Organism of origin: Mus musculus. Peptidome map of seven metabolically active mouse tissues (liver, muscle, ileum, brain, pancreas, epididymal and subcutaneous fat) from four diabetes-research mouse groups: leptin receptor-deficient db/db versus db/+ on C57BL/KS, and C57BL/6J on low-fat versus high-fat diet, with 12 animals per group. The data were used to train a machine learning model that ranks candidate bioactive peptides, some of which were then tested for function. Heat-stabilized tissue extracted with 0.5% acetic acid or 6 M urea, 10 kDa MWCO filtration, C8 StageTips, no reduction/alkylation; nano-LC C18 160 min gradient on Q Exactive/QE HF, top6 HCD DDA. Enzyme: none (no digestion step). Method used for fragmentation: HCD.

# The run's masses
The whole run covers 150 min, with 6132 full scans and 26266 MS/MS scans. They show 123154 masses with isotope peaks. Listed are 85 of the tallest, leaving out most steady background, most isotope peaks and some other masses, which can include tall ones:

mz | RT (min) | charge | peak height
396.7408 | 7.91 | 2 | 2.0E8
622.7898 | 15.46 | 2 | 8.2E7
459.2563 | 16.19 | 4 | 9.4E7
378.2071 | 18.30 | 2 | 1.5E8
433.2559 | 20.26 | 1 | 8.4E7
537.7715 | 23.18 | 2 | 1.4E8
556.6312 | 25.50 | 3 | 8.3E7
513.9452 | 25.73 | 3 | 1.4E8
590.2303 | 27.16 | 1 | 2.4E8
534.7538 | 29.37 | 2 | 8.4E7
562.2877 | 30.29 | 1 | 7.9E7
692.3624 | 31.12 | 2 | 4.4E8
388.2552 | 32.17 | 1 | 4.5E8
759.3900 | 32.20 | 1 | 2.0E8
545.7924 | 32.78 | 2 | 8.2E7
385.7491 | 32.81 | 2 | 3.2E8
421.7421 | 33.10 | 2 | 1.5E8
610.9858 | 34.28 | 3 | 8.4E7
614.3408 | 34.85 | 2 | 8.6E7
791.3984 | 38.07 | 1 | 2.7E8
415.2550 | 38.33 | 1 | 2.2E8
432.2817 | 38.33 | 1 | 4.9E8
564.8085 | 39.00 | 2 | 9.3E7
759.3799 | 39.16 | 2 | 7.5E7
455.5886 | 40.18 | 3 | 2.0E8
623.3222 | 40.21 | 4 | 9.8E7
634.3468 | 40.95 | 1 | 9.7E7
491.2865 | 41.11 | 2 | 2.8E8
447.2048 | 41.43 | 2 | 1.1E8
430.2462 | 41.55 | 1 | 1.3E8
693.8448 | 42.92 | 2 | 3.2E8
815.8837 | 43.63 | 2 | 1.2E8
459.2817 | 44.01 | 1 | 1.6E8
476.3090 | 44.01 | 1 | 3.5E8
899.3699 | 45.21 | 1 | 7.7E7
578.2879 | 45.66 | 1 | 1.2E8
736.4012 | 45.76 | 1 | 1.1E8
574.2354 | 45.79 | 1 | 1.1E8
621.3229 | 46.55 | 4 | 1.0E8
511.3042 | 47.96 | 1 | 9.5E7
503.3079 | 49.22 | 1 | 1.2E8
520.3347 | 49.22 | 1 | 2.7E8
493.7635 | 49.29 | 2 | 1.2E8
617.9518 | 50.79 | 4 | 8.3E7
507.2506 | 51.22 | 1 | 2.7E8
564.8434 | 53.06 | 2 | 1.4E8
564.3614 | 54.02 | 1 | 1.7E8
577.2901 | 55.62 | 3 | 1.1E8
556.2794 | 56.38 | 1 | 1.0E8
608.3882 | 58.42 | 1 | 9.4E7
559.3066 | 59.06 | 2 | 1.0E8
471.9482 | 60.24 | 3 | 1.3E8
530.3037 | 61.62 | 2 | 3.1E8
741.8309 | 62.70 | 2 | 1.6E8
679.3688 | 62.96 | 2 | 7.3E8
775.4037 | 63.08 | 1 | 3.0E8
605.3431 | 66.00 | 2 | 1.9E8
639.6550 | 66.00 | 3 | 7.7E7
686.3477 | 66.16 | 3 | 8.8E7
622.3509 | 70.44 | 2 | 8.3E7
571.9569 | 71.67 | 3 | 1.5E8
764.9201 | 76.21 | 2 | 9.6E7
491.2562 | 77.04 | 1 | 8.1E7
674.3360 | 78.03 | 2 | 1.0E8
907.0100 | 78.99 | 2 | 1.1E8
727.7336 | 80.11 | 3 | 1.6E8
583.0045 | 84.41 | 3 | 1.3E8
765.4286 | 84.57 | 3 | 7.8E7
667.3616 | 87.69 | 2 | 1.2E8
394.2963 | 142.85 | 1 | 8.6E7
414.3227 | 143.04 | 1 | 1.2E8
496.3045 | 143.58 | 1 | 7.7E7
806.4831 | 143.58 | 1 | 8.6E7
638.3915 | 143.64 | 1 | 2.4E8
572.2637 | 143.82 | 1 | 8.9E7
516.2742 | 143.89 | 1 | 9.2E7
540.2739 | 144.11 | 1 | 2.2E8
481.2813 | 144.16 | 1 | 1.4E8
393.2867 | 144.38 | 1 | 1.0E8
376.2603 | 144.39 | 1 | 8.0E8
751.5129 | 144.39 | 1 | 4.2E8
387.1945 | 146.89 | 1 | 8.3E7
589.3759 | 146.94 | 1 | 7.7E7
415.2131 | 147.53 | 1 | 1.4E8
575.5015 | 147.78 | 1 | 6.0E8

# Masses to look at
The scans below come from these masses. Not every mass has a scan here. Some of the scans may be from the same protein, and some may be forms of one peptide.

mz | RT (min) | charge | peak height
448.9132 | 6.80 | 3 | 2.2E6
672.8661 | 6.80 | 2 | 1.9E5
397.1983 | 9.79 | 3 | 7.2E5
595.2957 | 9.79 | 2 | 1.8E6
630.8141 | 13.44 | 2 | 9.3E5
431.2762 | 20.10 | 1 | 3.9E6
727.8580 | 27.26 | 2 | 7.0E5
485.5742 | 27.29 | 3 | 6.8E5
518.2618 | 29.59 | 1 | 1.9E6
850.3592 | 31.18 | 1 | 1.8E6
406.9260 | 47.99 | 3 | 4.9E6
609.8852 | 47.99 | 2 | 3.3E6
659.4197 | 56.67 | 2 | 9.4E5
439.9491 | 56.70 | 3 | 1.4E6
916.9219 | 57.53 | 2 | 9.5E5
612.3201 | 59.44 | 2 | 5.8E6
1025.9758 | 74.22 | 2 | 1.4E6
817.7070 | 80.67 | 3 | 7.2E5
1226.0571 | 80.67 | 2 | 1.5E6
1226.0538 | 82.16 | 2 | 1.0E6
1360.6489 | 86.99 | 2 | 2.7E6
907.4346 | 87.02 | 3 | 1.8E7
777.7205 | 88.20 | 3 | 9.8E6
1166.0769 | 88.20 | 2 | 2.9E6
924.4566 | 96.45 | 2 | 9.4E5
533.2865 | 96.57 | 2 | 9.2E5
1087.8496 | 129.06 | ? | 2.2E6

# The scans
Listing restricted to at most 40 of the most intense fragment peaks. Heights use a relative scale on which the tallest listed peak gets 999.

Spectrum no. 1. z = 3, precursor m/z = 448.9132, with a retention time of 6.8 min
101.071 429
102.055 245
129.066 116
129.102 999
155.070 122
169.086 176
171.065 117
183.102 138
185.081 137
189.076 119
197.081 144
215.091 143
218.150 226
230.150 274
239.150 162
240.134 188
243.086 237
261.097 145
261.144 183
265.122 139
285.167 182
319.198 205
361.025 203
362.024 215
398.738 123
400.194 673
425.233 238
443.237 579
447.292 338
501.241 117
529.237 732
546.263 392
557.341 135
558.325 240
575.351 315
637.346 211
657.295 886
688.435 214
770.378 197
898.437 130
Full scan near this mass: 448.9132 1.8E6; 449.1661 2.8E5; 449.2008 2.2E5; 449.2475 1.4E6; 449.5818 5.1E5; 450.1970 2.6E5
Peak annotations:
101.071: imm Q
102.055: imm E
218.150: y2
230.150: internal-KT
265.122: b4^2+
285.167: b2
319.198: y3
400.194: b3
443.237: precursor-NH3^3+
447.292: y4
501.241: a4
529.237: b4
557.341: y5-H2O
558.325: y5-NH3
575.351: y5
657.295: b5
688.435: y6
770.378: b6
898.437: b7
Proposed sequence: RQDEQLQKTKA
ID confidence: high, 99%

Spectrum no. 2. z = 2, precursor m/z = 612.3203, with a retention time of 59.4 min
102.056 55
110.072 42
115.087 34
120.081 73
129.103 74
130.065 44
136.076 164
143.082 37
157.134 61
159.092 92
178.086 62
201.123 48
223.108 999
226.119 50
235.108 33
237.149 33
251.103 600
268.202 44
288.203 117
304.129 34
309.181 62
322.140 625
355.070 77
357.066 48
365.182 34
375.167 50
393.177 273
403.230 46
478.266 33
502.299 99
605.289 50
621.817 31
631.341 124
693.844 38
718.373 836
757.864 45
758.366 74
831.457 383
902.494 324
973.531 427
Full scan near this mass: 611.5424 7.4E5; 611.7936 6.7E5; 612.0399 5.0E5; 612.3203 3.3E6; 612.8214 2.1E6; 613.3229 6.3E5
Peak annotations:
102.056: imm E
115.087: internal-AA-CO
136.076: imm Y
143.082: internal-AA
201.123: internal-IS
223.108: a2
235.108: internal-YA
251.103: b2
288.203: y2
304.129: b3-H2O
322.140: b3
365.182: a4
375.167: b4-H2O
393.177: b4
403.230: y3
478.266: y9-H2O^2+
502.299: y4
631.341: y5
718.373: y6
831.457: y7
902.494: y8
973.531: y9
Proposed sequence: SYAAISEVDRL
ID confidence: high, 99%

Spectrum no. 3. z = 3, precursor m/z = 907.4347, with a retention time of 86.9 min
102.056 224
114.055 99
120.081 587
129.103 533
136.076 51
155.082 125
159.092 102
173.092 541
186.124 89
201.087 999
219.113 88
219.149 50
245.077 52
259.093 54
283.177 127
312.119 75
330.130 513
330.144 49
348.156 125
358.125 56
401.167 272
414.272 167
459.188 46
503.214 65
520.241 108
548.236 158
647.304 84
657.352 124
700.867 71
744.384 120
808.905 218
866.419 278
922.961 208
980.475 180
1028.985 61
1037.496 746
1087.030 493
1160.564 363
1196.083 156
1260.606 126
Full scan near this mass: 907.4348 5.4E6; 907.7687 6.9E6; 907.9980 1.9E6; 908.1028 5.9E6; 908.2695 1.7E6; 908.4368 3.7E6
Peak annotations:
102.056: imm E
120.081: imm F
155.082: internal-PG
159.092: imm W
173.092: a2
201.087: b2
219.113: internal-AF
245.077: internal-DE
259.093: internal-EE
312.119: b3-H2O
330.130: b3
330.144: internal-EAF-H2O
348.156: internal-EAF
401.167: b4
520.241: a5
548.236: b5
647.304: b6
657.352: y11^2+
700.867: y12^2+
744.384: y13^2+
808.905: y14^2+
866.419: y15^2+
922.961: y16^2+
980.475: y17^2+
1028.985: y18-NH3^2+
1037.496: y18^2+
1087.030: y19^2+
1160.564: y20^2+
1196.083: y21^2+
1260.606: y22^2+
Proposed sequence: AEEAFVNDIDESSPGTEWERVARL
ID confidence: high, 99%

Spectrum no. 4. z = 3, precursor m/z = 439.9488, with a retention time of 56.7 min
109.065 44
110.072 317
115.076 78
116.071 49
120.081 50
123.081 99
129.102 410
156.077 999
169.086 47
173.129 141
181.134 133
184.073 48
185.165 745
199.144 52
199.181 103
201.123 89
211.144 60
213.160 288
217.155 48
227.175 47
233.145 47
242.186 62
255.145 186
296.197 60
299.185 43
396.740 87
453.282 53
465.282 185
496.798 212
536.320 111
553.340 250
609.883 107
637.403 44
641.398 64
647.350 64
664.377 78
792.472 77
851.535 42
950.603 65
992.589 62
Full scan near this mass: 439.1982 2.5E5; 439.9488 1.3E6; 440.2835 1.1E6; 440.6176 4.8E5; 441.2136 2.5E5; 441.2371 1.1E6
Peak annotations:
110.072: imm H
156.077: y1
173.129: internal-IS-CO
185.165: a2
199.181: internal-LI-CO
201.123: internal-IS
211.144: internal-PL
213.160: b2
227.175: internal-LI
233.145: y4^2+
242.186: internal-LK
255.145: y2
396.740: y7^2+
453.282: y8^2+
465.282: y4
496.798: y9^2+
536.320: y5
553.340: y10^2+
609.883: y11^2+
647.350: y6-NH3
664.377: y6
792.472: y7
950.603: b9
992.589: y9
Proposed sequence: VLISLKQAPLVH
ID confidence: high, 99%

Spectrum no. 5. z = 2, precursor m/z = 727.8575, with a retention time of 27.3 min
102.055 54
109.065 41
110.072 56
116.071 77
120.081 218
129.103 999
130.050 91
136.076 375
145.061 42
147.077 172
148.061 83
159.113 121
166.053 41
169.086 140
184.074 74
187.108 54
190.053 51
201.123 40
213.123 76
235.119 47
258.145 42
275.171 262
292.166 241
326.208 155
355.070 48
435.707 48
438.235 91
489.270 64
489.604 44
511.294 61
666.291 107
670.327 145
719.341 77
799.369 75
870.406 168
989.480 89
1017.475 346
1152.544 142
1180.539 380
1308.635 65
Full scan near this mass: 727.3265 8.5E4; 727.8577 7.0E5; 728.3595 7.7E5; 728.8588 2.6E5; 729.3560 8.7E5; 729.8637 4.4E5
Peak annotations:
102.055: imm E
120.081: imm F
130.050: y1-NH3
136.076: imm Y
147.077: y1
258.145: y2-NH3
275.171: y2
292.166: internal-YK
435.707: b8^2+
438.235: y3
670.327: b6
719.341: precursor-NH3^2+
799.369: b7
870.406: b8
989.480: a9
1017.475: b9
1152.544: a10
1180.539: b10
1308.635: b11
Proposed sequence: NNRVADEAFYKQ
ID confidence: high, 99%

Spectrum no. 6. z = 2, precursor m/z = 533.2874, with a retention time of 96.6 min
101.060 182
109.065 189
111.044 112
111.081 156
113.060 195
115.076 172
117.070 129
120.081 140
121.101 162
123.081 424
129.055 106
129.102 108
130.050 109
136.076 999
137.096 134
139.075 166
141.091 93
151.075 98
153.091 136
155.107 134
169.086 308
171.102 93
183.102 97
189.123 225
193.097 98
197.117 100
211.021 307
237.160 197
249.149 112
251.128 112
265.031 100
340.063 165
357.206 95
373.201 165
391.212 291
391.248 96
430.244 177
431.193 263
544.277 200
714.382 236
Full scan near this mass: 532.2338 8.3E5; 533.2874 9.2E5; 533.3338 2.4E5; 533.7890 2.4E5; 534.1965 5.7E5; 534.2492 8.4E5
Peak annotations:
120.081: imm F
136.076: imm Y
189.123: y2
431.193: b4
544.277: b5
714.382: b7
Proposed sequence: PFADLIGYVA
ID confidence: fairly high, 90%

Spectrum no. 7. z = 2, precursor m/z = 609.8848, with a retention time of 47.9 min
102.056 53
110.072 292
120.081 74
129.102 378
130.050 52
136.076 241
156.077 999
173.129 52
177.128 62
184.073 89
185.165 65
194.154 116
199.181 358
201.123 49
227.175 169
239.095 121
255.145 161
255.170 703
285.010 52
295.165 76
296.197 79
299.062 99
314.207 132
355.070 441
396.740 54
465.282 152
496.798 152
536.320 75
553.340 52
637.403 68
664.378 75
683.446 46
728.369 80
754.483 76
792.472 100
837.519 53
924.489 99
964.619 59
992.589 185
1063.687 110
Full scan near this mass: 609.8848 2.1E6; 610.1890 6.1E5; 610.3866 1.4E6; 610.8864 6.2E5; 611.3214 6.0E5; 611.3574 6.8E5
Compared with scan 4, this peptide measures about 99.07 Da lighter. The peaks in common include that scan's y4, y5, y6, y7, y7^2+, y9, y9^2+ and y10^2+.
Peak annotations:
110.072: imm H
156.077: y1
173.129: internal-IS-CO
199.181: a2
201.123: internal-IS
227.175: b2
255.145: y2
296.197: b3-H2O
314.207: b3
396.740: y7^2+
465.282: y4
496.798: y9^2+
536.320: y5
553.340: y10^2+
664.378: y6
683.446: b6
754.483: b7
792.472: y7
964.619: b9
992.589: y9
1063.687: b10
Proposed sequence: LISLKQAPLVH
ID confidence: high, 99%

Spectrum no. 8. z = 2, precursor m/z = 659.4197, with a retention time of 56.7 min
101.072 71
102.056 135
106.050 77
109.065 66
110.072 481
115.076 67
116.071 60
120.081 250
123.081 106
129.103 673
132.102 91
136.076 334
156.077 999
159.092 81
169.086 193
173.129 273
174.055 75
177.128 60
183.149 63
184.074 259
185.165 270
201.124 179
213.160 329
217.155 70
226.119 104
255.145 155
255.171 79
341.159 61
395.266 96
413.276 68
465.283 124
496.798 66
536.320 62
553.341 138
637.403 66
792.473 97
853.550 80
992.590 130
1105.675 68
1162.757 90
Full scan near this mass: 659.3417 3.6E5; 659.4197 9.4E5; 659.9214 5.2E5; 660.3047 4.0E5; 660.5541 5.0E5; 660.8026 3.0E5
Same neutral mass as scan 4, at another charge and at about the same time. The peaks in common include that scan's y1, y2, y4, y5, y7, y9, y9^2+ and y10^2+.
Peak annotations:
101.072: imm Q
110.072: imm H
156.077: y1
173.129: internal-IS-CO
185.165: a2
201.124: internal-IS
213.160: b2
255.145: y2
395.266: b4-H2O
413.276: b4
465.283: y4
496.798: y9^2+
536.320: y5
553.341: y10^2+
792.473: y7
853.550: b8
992.590: y9
1105.675: y10
1162.757: b11
Proposed sequence: VLISLKQAPLVH
ID confidence: high, 99%

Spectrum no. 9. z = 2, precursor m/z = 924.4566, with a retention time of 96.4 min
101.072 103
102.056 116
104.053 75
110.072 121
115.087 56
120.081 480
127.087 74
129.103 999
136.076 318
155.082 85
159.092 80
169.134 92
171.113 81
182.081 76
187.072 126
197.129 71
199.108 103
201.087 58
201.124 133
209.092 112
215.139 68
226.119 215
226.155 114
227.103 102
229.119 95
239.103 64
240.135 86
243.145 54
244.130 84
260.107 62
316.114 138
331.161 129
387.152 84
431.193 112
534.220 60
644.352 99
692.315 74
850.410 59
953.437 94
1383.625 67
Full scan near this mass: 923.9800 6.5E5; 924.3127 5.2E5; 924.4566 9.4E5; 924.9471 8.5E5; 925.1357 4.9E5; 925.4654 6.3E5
Peak annotations:
101.072: imm Q
102.056: imm E
120.081: imm F
136.076: imm Y
182.081: y1
187.072: b2
239.103: y2
316.114: b3
387.152: b4
431.193: internal-PFAD
534.220: b5
692.315: b12^2+
953.437: b8
1383.625: b12
Proposed sequence: ADEAFYKQPFADLIGY
ID confidence: fairly high, 90%

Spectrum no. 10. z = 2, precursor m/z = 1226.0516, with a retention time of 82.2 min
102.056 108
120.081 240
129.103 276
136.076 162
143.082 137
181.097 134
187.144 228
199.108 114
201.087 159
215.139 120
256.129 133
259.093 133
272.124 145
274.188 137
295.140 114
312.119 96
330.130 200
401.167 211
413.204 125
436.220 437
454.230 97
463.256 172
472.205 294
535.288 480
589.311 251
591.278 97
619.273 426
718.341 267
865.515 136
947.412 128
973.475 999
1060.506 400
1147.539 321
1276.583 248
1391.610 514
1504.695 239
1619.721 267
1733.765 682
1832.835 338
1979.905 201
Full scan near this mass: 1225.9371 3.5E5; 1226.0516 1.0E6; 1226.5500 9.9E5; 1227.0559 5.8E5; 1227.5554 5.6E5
Peak annotations:
102.056: imm E
120.081: imm F
143.082: b2
201.087: internal-AE
256.129: internal-PGT
259.093: internal-EE
272.124: b3
274.188: y2
312.119: internal-AEE-H2O
330.130: internal-AEE
401.167: b4
472.205: b5
589.311: y4
591.278: a6
619.273: b6
718.341: b7
947.412: b9
973.475: y8
1060.506: b10
1147.539: y10
1276.583: y11
1391.610: b13
1504.695: y13
1619.721: y14
1733.765: b17
1832.835: y16
1979.905: y17
Proposed sequence: AAEEAFVNDIDESSPGTEWERV
ID confidence: high, 99%

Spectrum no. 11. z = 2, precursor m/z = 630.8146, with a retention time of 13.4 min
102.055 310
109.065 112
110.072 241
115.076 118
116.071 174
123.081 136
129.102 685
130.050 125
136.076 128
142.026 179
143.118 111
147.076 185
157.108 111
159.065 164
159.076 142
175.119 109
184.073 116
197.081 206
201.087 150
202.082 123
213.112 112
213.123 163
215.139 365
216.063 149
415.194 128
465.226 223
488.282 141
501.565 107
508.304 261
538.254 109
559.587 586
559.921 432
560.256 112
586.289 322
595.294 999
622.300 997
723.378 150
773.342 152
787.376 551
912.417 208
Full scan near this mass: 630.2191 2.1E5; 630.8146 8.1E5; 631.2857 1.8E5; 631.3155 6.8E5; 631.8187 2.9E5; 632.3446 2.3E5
Peak annotations:
102.055: imm E
201.087: y2-H2O
415.194: b3
465.226: b7^2+
488.282: y4
586.289: b9^2+
622.300: precursor-NH3^2+
773.342: b6
912.417: b7-NH3
Proposed sequence: REEQTERLEA
ID confidence: fairly high, 90%

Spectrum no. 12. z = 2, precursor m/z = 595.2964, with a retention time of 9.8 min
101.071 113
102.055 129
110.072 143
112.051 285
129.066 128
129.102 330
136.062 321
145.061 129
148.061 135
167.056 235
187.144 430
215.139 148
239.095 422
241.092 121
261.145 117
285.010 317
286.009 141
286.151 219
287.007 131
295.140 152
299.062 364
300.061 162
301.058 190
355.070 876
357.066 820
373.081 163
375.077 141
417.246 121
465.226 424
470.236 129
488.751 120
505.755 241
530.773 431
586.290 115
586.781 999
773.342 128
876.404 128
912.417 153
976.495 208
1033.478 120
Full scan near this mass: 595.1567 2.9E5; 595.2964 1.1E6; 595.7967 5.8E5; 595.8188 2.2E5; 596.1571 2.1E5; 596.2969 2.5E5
Compared with scan 11, this peptide measures about 71.04 Da lighter. Shared peaks include scan 11's b6 and b7^2+. Shifted by that mass: that scan's y4 to 417.246 (y3 here).
Peak annotations:
101.071: imm Q
102.055: imm E
148.061: y1
261.145: y2
286.151: b2
417.246: y3
465.226: b7^2+
586.290: precursor-H2O^2+
586.781: precursor-NH3^2+
773.342: b6
912.417: b7-NH3
1033.478: y8
Proposed sequence: REEQTERLE
ID confidence: high, 99%

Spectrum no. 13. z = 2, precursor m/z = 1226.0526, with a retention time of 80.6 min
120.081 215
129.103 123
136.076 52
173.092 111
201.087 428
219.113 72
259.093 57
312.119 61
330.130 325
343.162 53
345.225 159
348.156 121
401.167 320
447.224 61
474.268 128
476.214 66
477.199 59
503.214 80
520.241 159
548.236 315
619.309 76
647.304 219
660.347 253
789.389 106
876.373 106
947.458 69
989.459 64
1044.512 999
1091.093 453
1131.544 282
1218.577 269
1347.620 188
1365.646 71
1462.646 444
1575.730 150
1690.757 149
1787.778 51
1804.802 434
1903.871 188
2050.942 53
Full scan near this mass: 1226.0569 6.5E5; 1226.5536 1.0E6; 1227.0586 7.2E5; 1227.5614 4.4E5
Compared with scan 3, this peptide measures about 269.19 Da lighter. The peaks in common include scan 3's b2, b3, b4, b5 and b6.
Peak annotations:
120.081: imm F
173.092: a2
201.087: b2
219.113: internal-AF
259.093: internal-EE
312.119: b3-H2O
330.130: b3
343.162: internal-NDI
345.225: y3
348.156: internal-EAF
401.167: b4
447.224: internal-EAFV
474.268: y4
476.214: internal-FVND
477.199: internal-EEAF
520.241: a5
548.236: b5
619.309: a6
647.304: b6
660.347: y5
789.389: y6
876.373: b8
947.458: y8
989.459: b9
1044.512: y9
1131.544: y10
1218.577: y11
1347.620: y12
1462.646: y13
1575.730: y14
1690.757: y15
1787.778: y16-NH3
1804.802: y16
1903.871: y17
2050.942: y18
Proposed sequence: AEEAFVNDIDESSPGTEWERVA
ID confidence: high, 99%

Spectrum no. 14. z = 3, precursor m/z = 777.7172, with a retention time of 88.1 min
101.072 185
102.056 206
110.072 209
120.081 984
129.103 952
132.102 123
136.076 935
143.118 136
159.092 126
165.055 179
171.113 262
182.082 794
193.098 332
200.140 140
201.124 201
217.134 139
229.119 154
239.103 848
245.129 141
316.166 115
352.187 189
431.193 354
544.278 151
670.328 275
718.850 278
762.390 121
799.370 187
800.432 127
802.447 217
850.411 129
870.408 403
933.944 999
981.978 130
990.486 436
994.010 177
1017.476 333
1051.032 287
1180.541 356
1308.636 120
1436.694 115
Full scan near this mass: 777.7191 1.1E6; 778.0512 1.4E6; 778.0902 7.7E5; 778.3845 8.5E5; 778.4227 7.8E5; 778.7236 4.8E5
Relative to scan 9, the neutral mass is about 483.23 Da heavier. Recurring here: that scan's y1 and y2. Moved by the same mass, divided by the ion's charge: that scan's b8 to 1436.694 (b12 here), b12^2+ to 933.944 (b16^2+ here).
Peak annotations:
101.072: imm Q
102.056: imm E
120.081: imm F
136.076: imm Y
143.118: internal-VA-CO
171.113: internal-VA
182.082: y1
201.124: internal-DL-CO
217.134: internal-PF-CO
229.119: internal-DL
239.103: y2
245.129: internal-PF
316.166: internal-PFA
352.187: y3
431.193: internal-PFAD
544.278: internal-PFADL
670.328: b6
718.850: b12^2+
799.370: b7
870.408: b8
933.944: b16^2+
981.978: b17-NH3^2+
990.486: b17^2+
1017.476: b9
1180.541: b10
1308.636: b11
1436.694: b12
Proposed sequence: NNRVADEAFYKQPFADLIGY
ID confidence: fairly high, 90%

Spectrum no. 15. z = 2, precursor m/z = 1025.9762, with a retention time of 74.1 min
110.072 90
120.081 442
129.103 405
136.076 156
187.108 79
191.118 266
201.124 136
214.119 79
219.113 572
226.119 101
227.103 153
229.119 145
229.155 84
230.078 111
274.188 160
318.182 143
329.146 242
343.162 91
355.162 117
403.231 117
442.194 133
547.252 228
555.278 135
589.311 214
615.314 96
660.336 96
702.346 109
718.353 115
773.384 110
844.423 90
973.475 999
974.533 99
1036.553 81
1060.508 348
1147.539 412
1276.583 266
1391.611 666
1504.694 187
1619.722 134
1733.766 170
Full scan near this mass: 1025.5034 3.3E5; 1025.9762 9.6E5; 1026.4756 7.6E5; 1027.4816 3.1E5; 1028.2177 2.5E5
Against scan 10, the neutral mass is about 400.15 Da lighter. The peaks in common include scan 10's y2, y4, y8, y10, y11, y13 and y14. Shifted by that mass: scan 10's b7 to 318.182 (b3 here), b9 to 547.252 (b5 here).
Peak annotations:
120.081: imm F
191.118: a2
201.124: internal-DI-CO
214.119: internal-VN
219.113: b2
229.119: internal-DI
230.078: internal-ND
274.188: y2
318.182: b3
329.146: internal-VND
343.162: internal-NDI
403.231: y3
547.252: b5
589.311: y4
660.336: b6
718.353: y5
973.475: y8
1060.508: y9
1147.539: y10
1276.583: y11
1391.611: y12
1504.694: y13
1619.722: y14
1733.766: y15
Proposed sequence: AFVNDIDESSPGTEWERV
ID confidence: high, 99%

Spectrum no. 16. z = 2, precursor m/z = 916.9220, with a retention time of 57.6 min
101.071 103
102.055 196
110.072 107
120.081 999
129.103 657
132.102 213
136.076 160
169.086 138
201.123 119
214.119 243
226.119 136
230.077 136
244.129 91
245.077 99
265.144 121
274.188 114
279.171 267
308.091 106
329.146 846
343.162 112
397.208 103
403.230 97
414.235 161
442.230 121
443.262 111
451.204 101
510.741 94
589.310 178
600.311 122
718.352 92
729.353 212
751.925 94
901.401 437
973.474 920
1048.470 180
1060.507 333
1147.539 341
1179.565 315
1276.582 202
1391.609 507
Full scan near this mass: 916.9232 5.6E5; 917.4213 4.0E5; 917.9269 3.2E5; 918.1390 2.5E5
Against scan 15, the neutral mass is about 218.11 Da lighter. Recurring here: scan 15's y3, y4, y5, y8, y9, y10, y11 and y12. Shifted by that mass: that scan's b5 to 329.146 (b3 here), b6 to 442.230 (b4 here).
Peak annotations:
102.055: imm E
214.119: b2
230.077: internal-ND
245.077: internal-DE
274.188: y2
329.146: b3
343.162: internal-NDI
403.230: y3
414.235: a4
442.230: b4
589.310: y4
718.352: y5
973.474: y8
1060.507: y9
1147.539: y10
1276.582: y11
1391.609: y12
Proposed sequence: VNDIDESSPGTEWERV
ID confidence: high, 99%

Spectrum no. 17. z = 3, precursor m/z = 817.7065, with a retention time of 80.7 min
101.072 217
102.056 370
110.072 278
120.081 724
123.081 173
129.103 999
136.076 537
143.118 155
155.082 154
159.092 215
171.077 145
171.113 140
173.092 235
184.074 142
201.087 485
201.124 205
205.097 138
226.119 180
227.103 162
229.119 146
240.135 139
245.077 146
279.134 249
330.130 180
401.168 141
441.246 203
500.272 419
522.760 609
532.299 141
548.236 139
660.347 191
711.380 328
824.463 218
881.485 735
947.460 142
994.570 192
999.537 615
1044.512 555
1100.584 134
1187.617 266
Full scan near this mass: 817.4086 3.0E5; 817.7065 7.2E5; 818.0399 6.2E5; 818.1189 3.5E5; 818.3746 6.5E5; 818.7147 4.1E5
The same neutral mass as scan 13, in a different charge state and at about the same time. Recurring here: that scan's b2, b3, b4, b5, y5, y8 and y9.
Peak annotations:
102.056: imm E
120.081: imm F
159.092: imm W
171.113: y2-H2O
173.092: a2
201.087: b2
330.130: b3
401.168: b4
522.760: y9^2+
548.236: b5
660.347: y5
947.460: y8
1044.512: y9
Proposed sequence: AEEAFVNDIDESSPGTEWERVA
ID confidence: fairly high, 90%

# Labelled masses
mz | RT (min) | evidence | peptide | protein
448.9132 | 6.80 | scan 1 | RQDEQLQKTKA | Clta
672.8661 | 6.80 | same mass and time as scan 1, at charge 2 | RQDEQLQKTKA | Clta
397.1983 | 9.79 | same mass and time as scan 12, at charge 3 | REEQTERLE | Clta
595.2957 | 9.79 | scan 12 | REEQTERLE | Clta
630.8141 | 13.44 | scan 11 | REEQTERLEA | Clta
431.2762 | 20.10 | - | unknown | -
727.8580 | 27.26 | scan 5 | NNRVADEAFYKQ | Clta
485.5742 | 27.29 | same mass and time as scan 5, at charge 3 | NNRVADEAFYKQ | Clta
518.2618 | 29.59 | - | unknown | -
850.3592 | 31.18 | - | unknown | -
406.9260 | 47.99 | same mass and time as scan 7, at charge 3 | LISLKQAPLVH | Clta
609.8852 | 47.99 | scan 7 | LISLKQAPLVH | Clta
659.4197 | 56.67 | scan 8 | VLISLKQAPLVH | Clta
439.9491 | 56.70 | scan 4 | VLISLKQAPLVH | Clta
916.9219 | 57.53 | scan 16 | VNDIDESSPGTEWERV | Clta
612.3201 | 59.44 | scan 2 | SYAAISEVDRL | Clta
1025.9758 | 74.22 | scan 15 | AFVNDIDESSPGTEWERV | Clta
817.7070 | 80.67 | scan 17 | AEEAFVNDIDESSPGTEWERVA | Clta
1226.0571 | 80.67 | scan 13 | AEEAFVNDIDESSPGTEWERVA | Clta
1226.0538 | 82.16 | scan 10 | AAEEAFVNDIDESSPGTEWERV | Clta
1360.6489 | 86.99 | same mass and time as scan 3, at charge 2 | AEEAFVNDIDESSPGTEWERVARL | Clta
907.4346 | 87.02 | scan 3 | AEEAFVNDIDESSPGTEWERVARL | Clta
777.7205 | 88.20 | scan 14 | NNRVADEAFYKQPFADLIGY | Clta
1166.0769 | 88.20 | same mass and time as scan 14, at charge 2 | NNRVADEAFYKQPFADLIGY | Clta
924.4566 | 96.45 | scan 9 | ADEAFYKQPFADLIGY | Clta
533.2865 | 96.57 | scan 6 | PFADLIGYVA | Clta
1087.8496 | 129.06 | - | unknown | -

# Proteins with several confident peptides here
- Scans 1, 2, 3, 4, 5, 6, 7, 8, 9, 10, 11, 12, 13, 14, 15, 16 and 17: 15 peptides of Clathrin light chain A (Clta, O08585). These scans cover residues 92-102, 113-122, 148-204 and 224-235 of its 235 residues.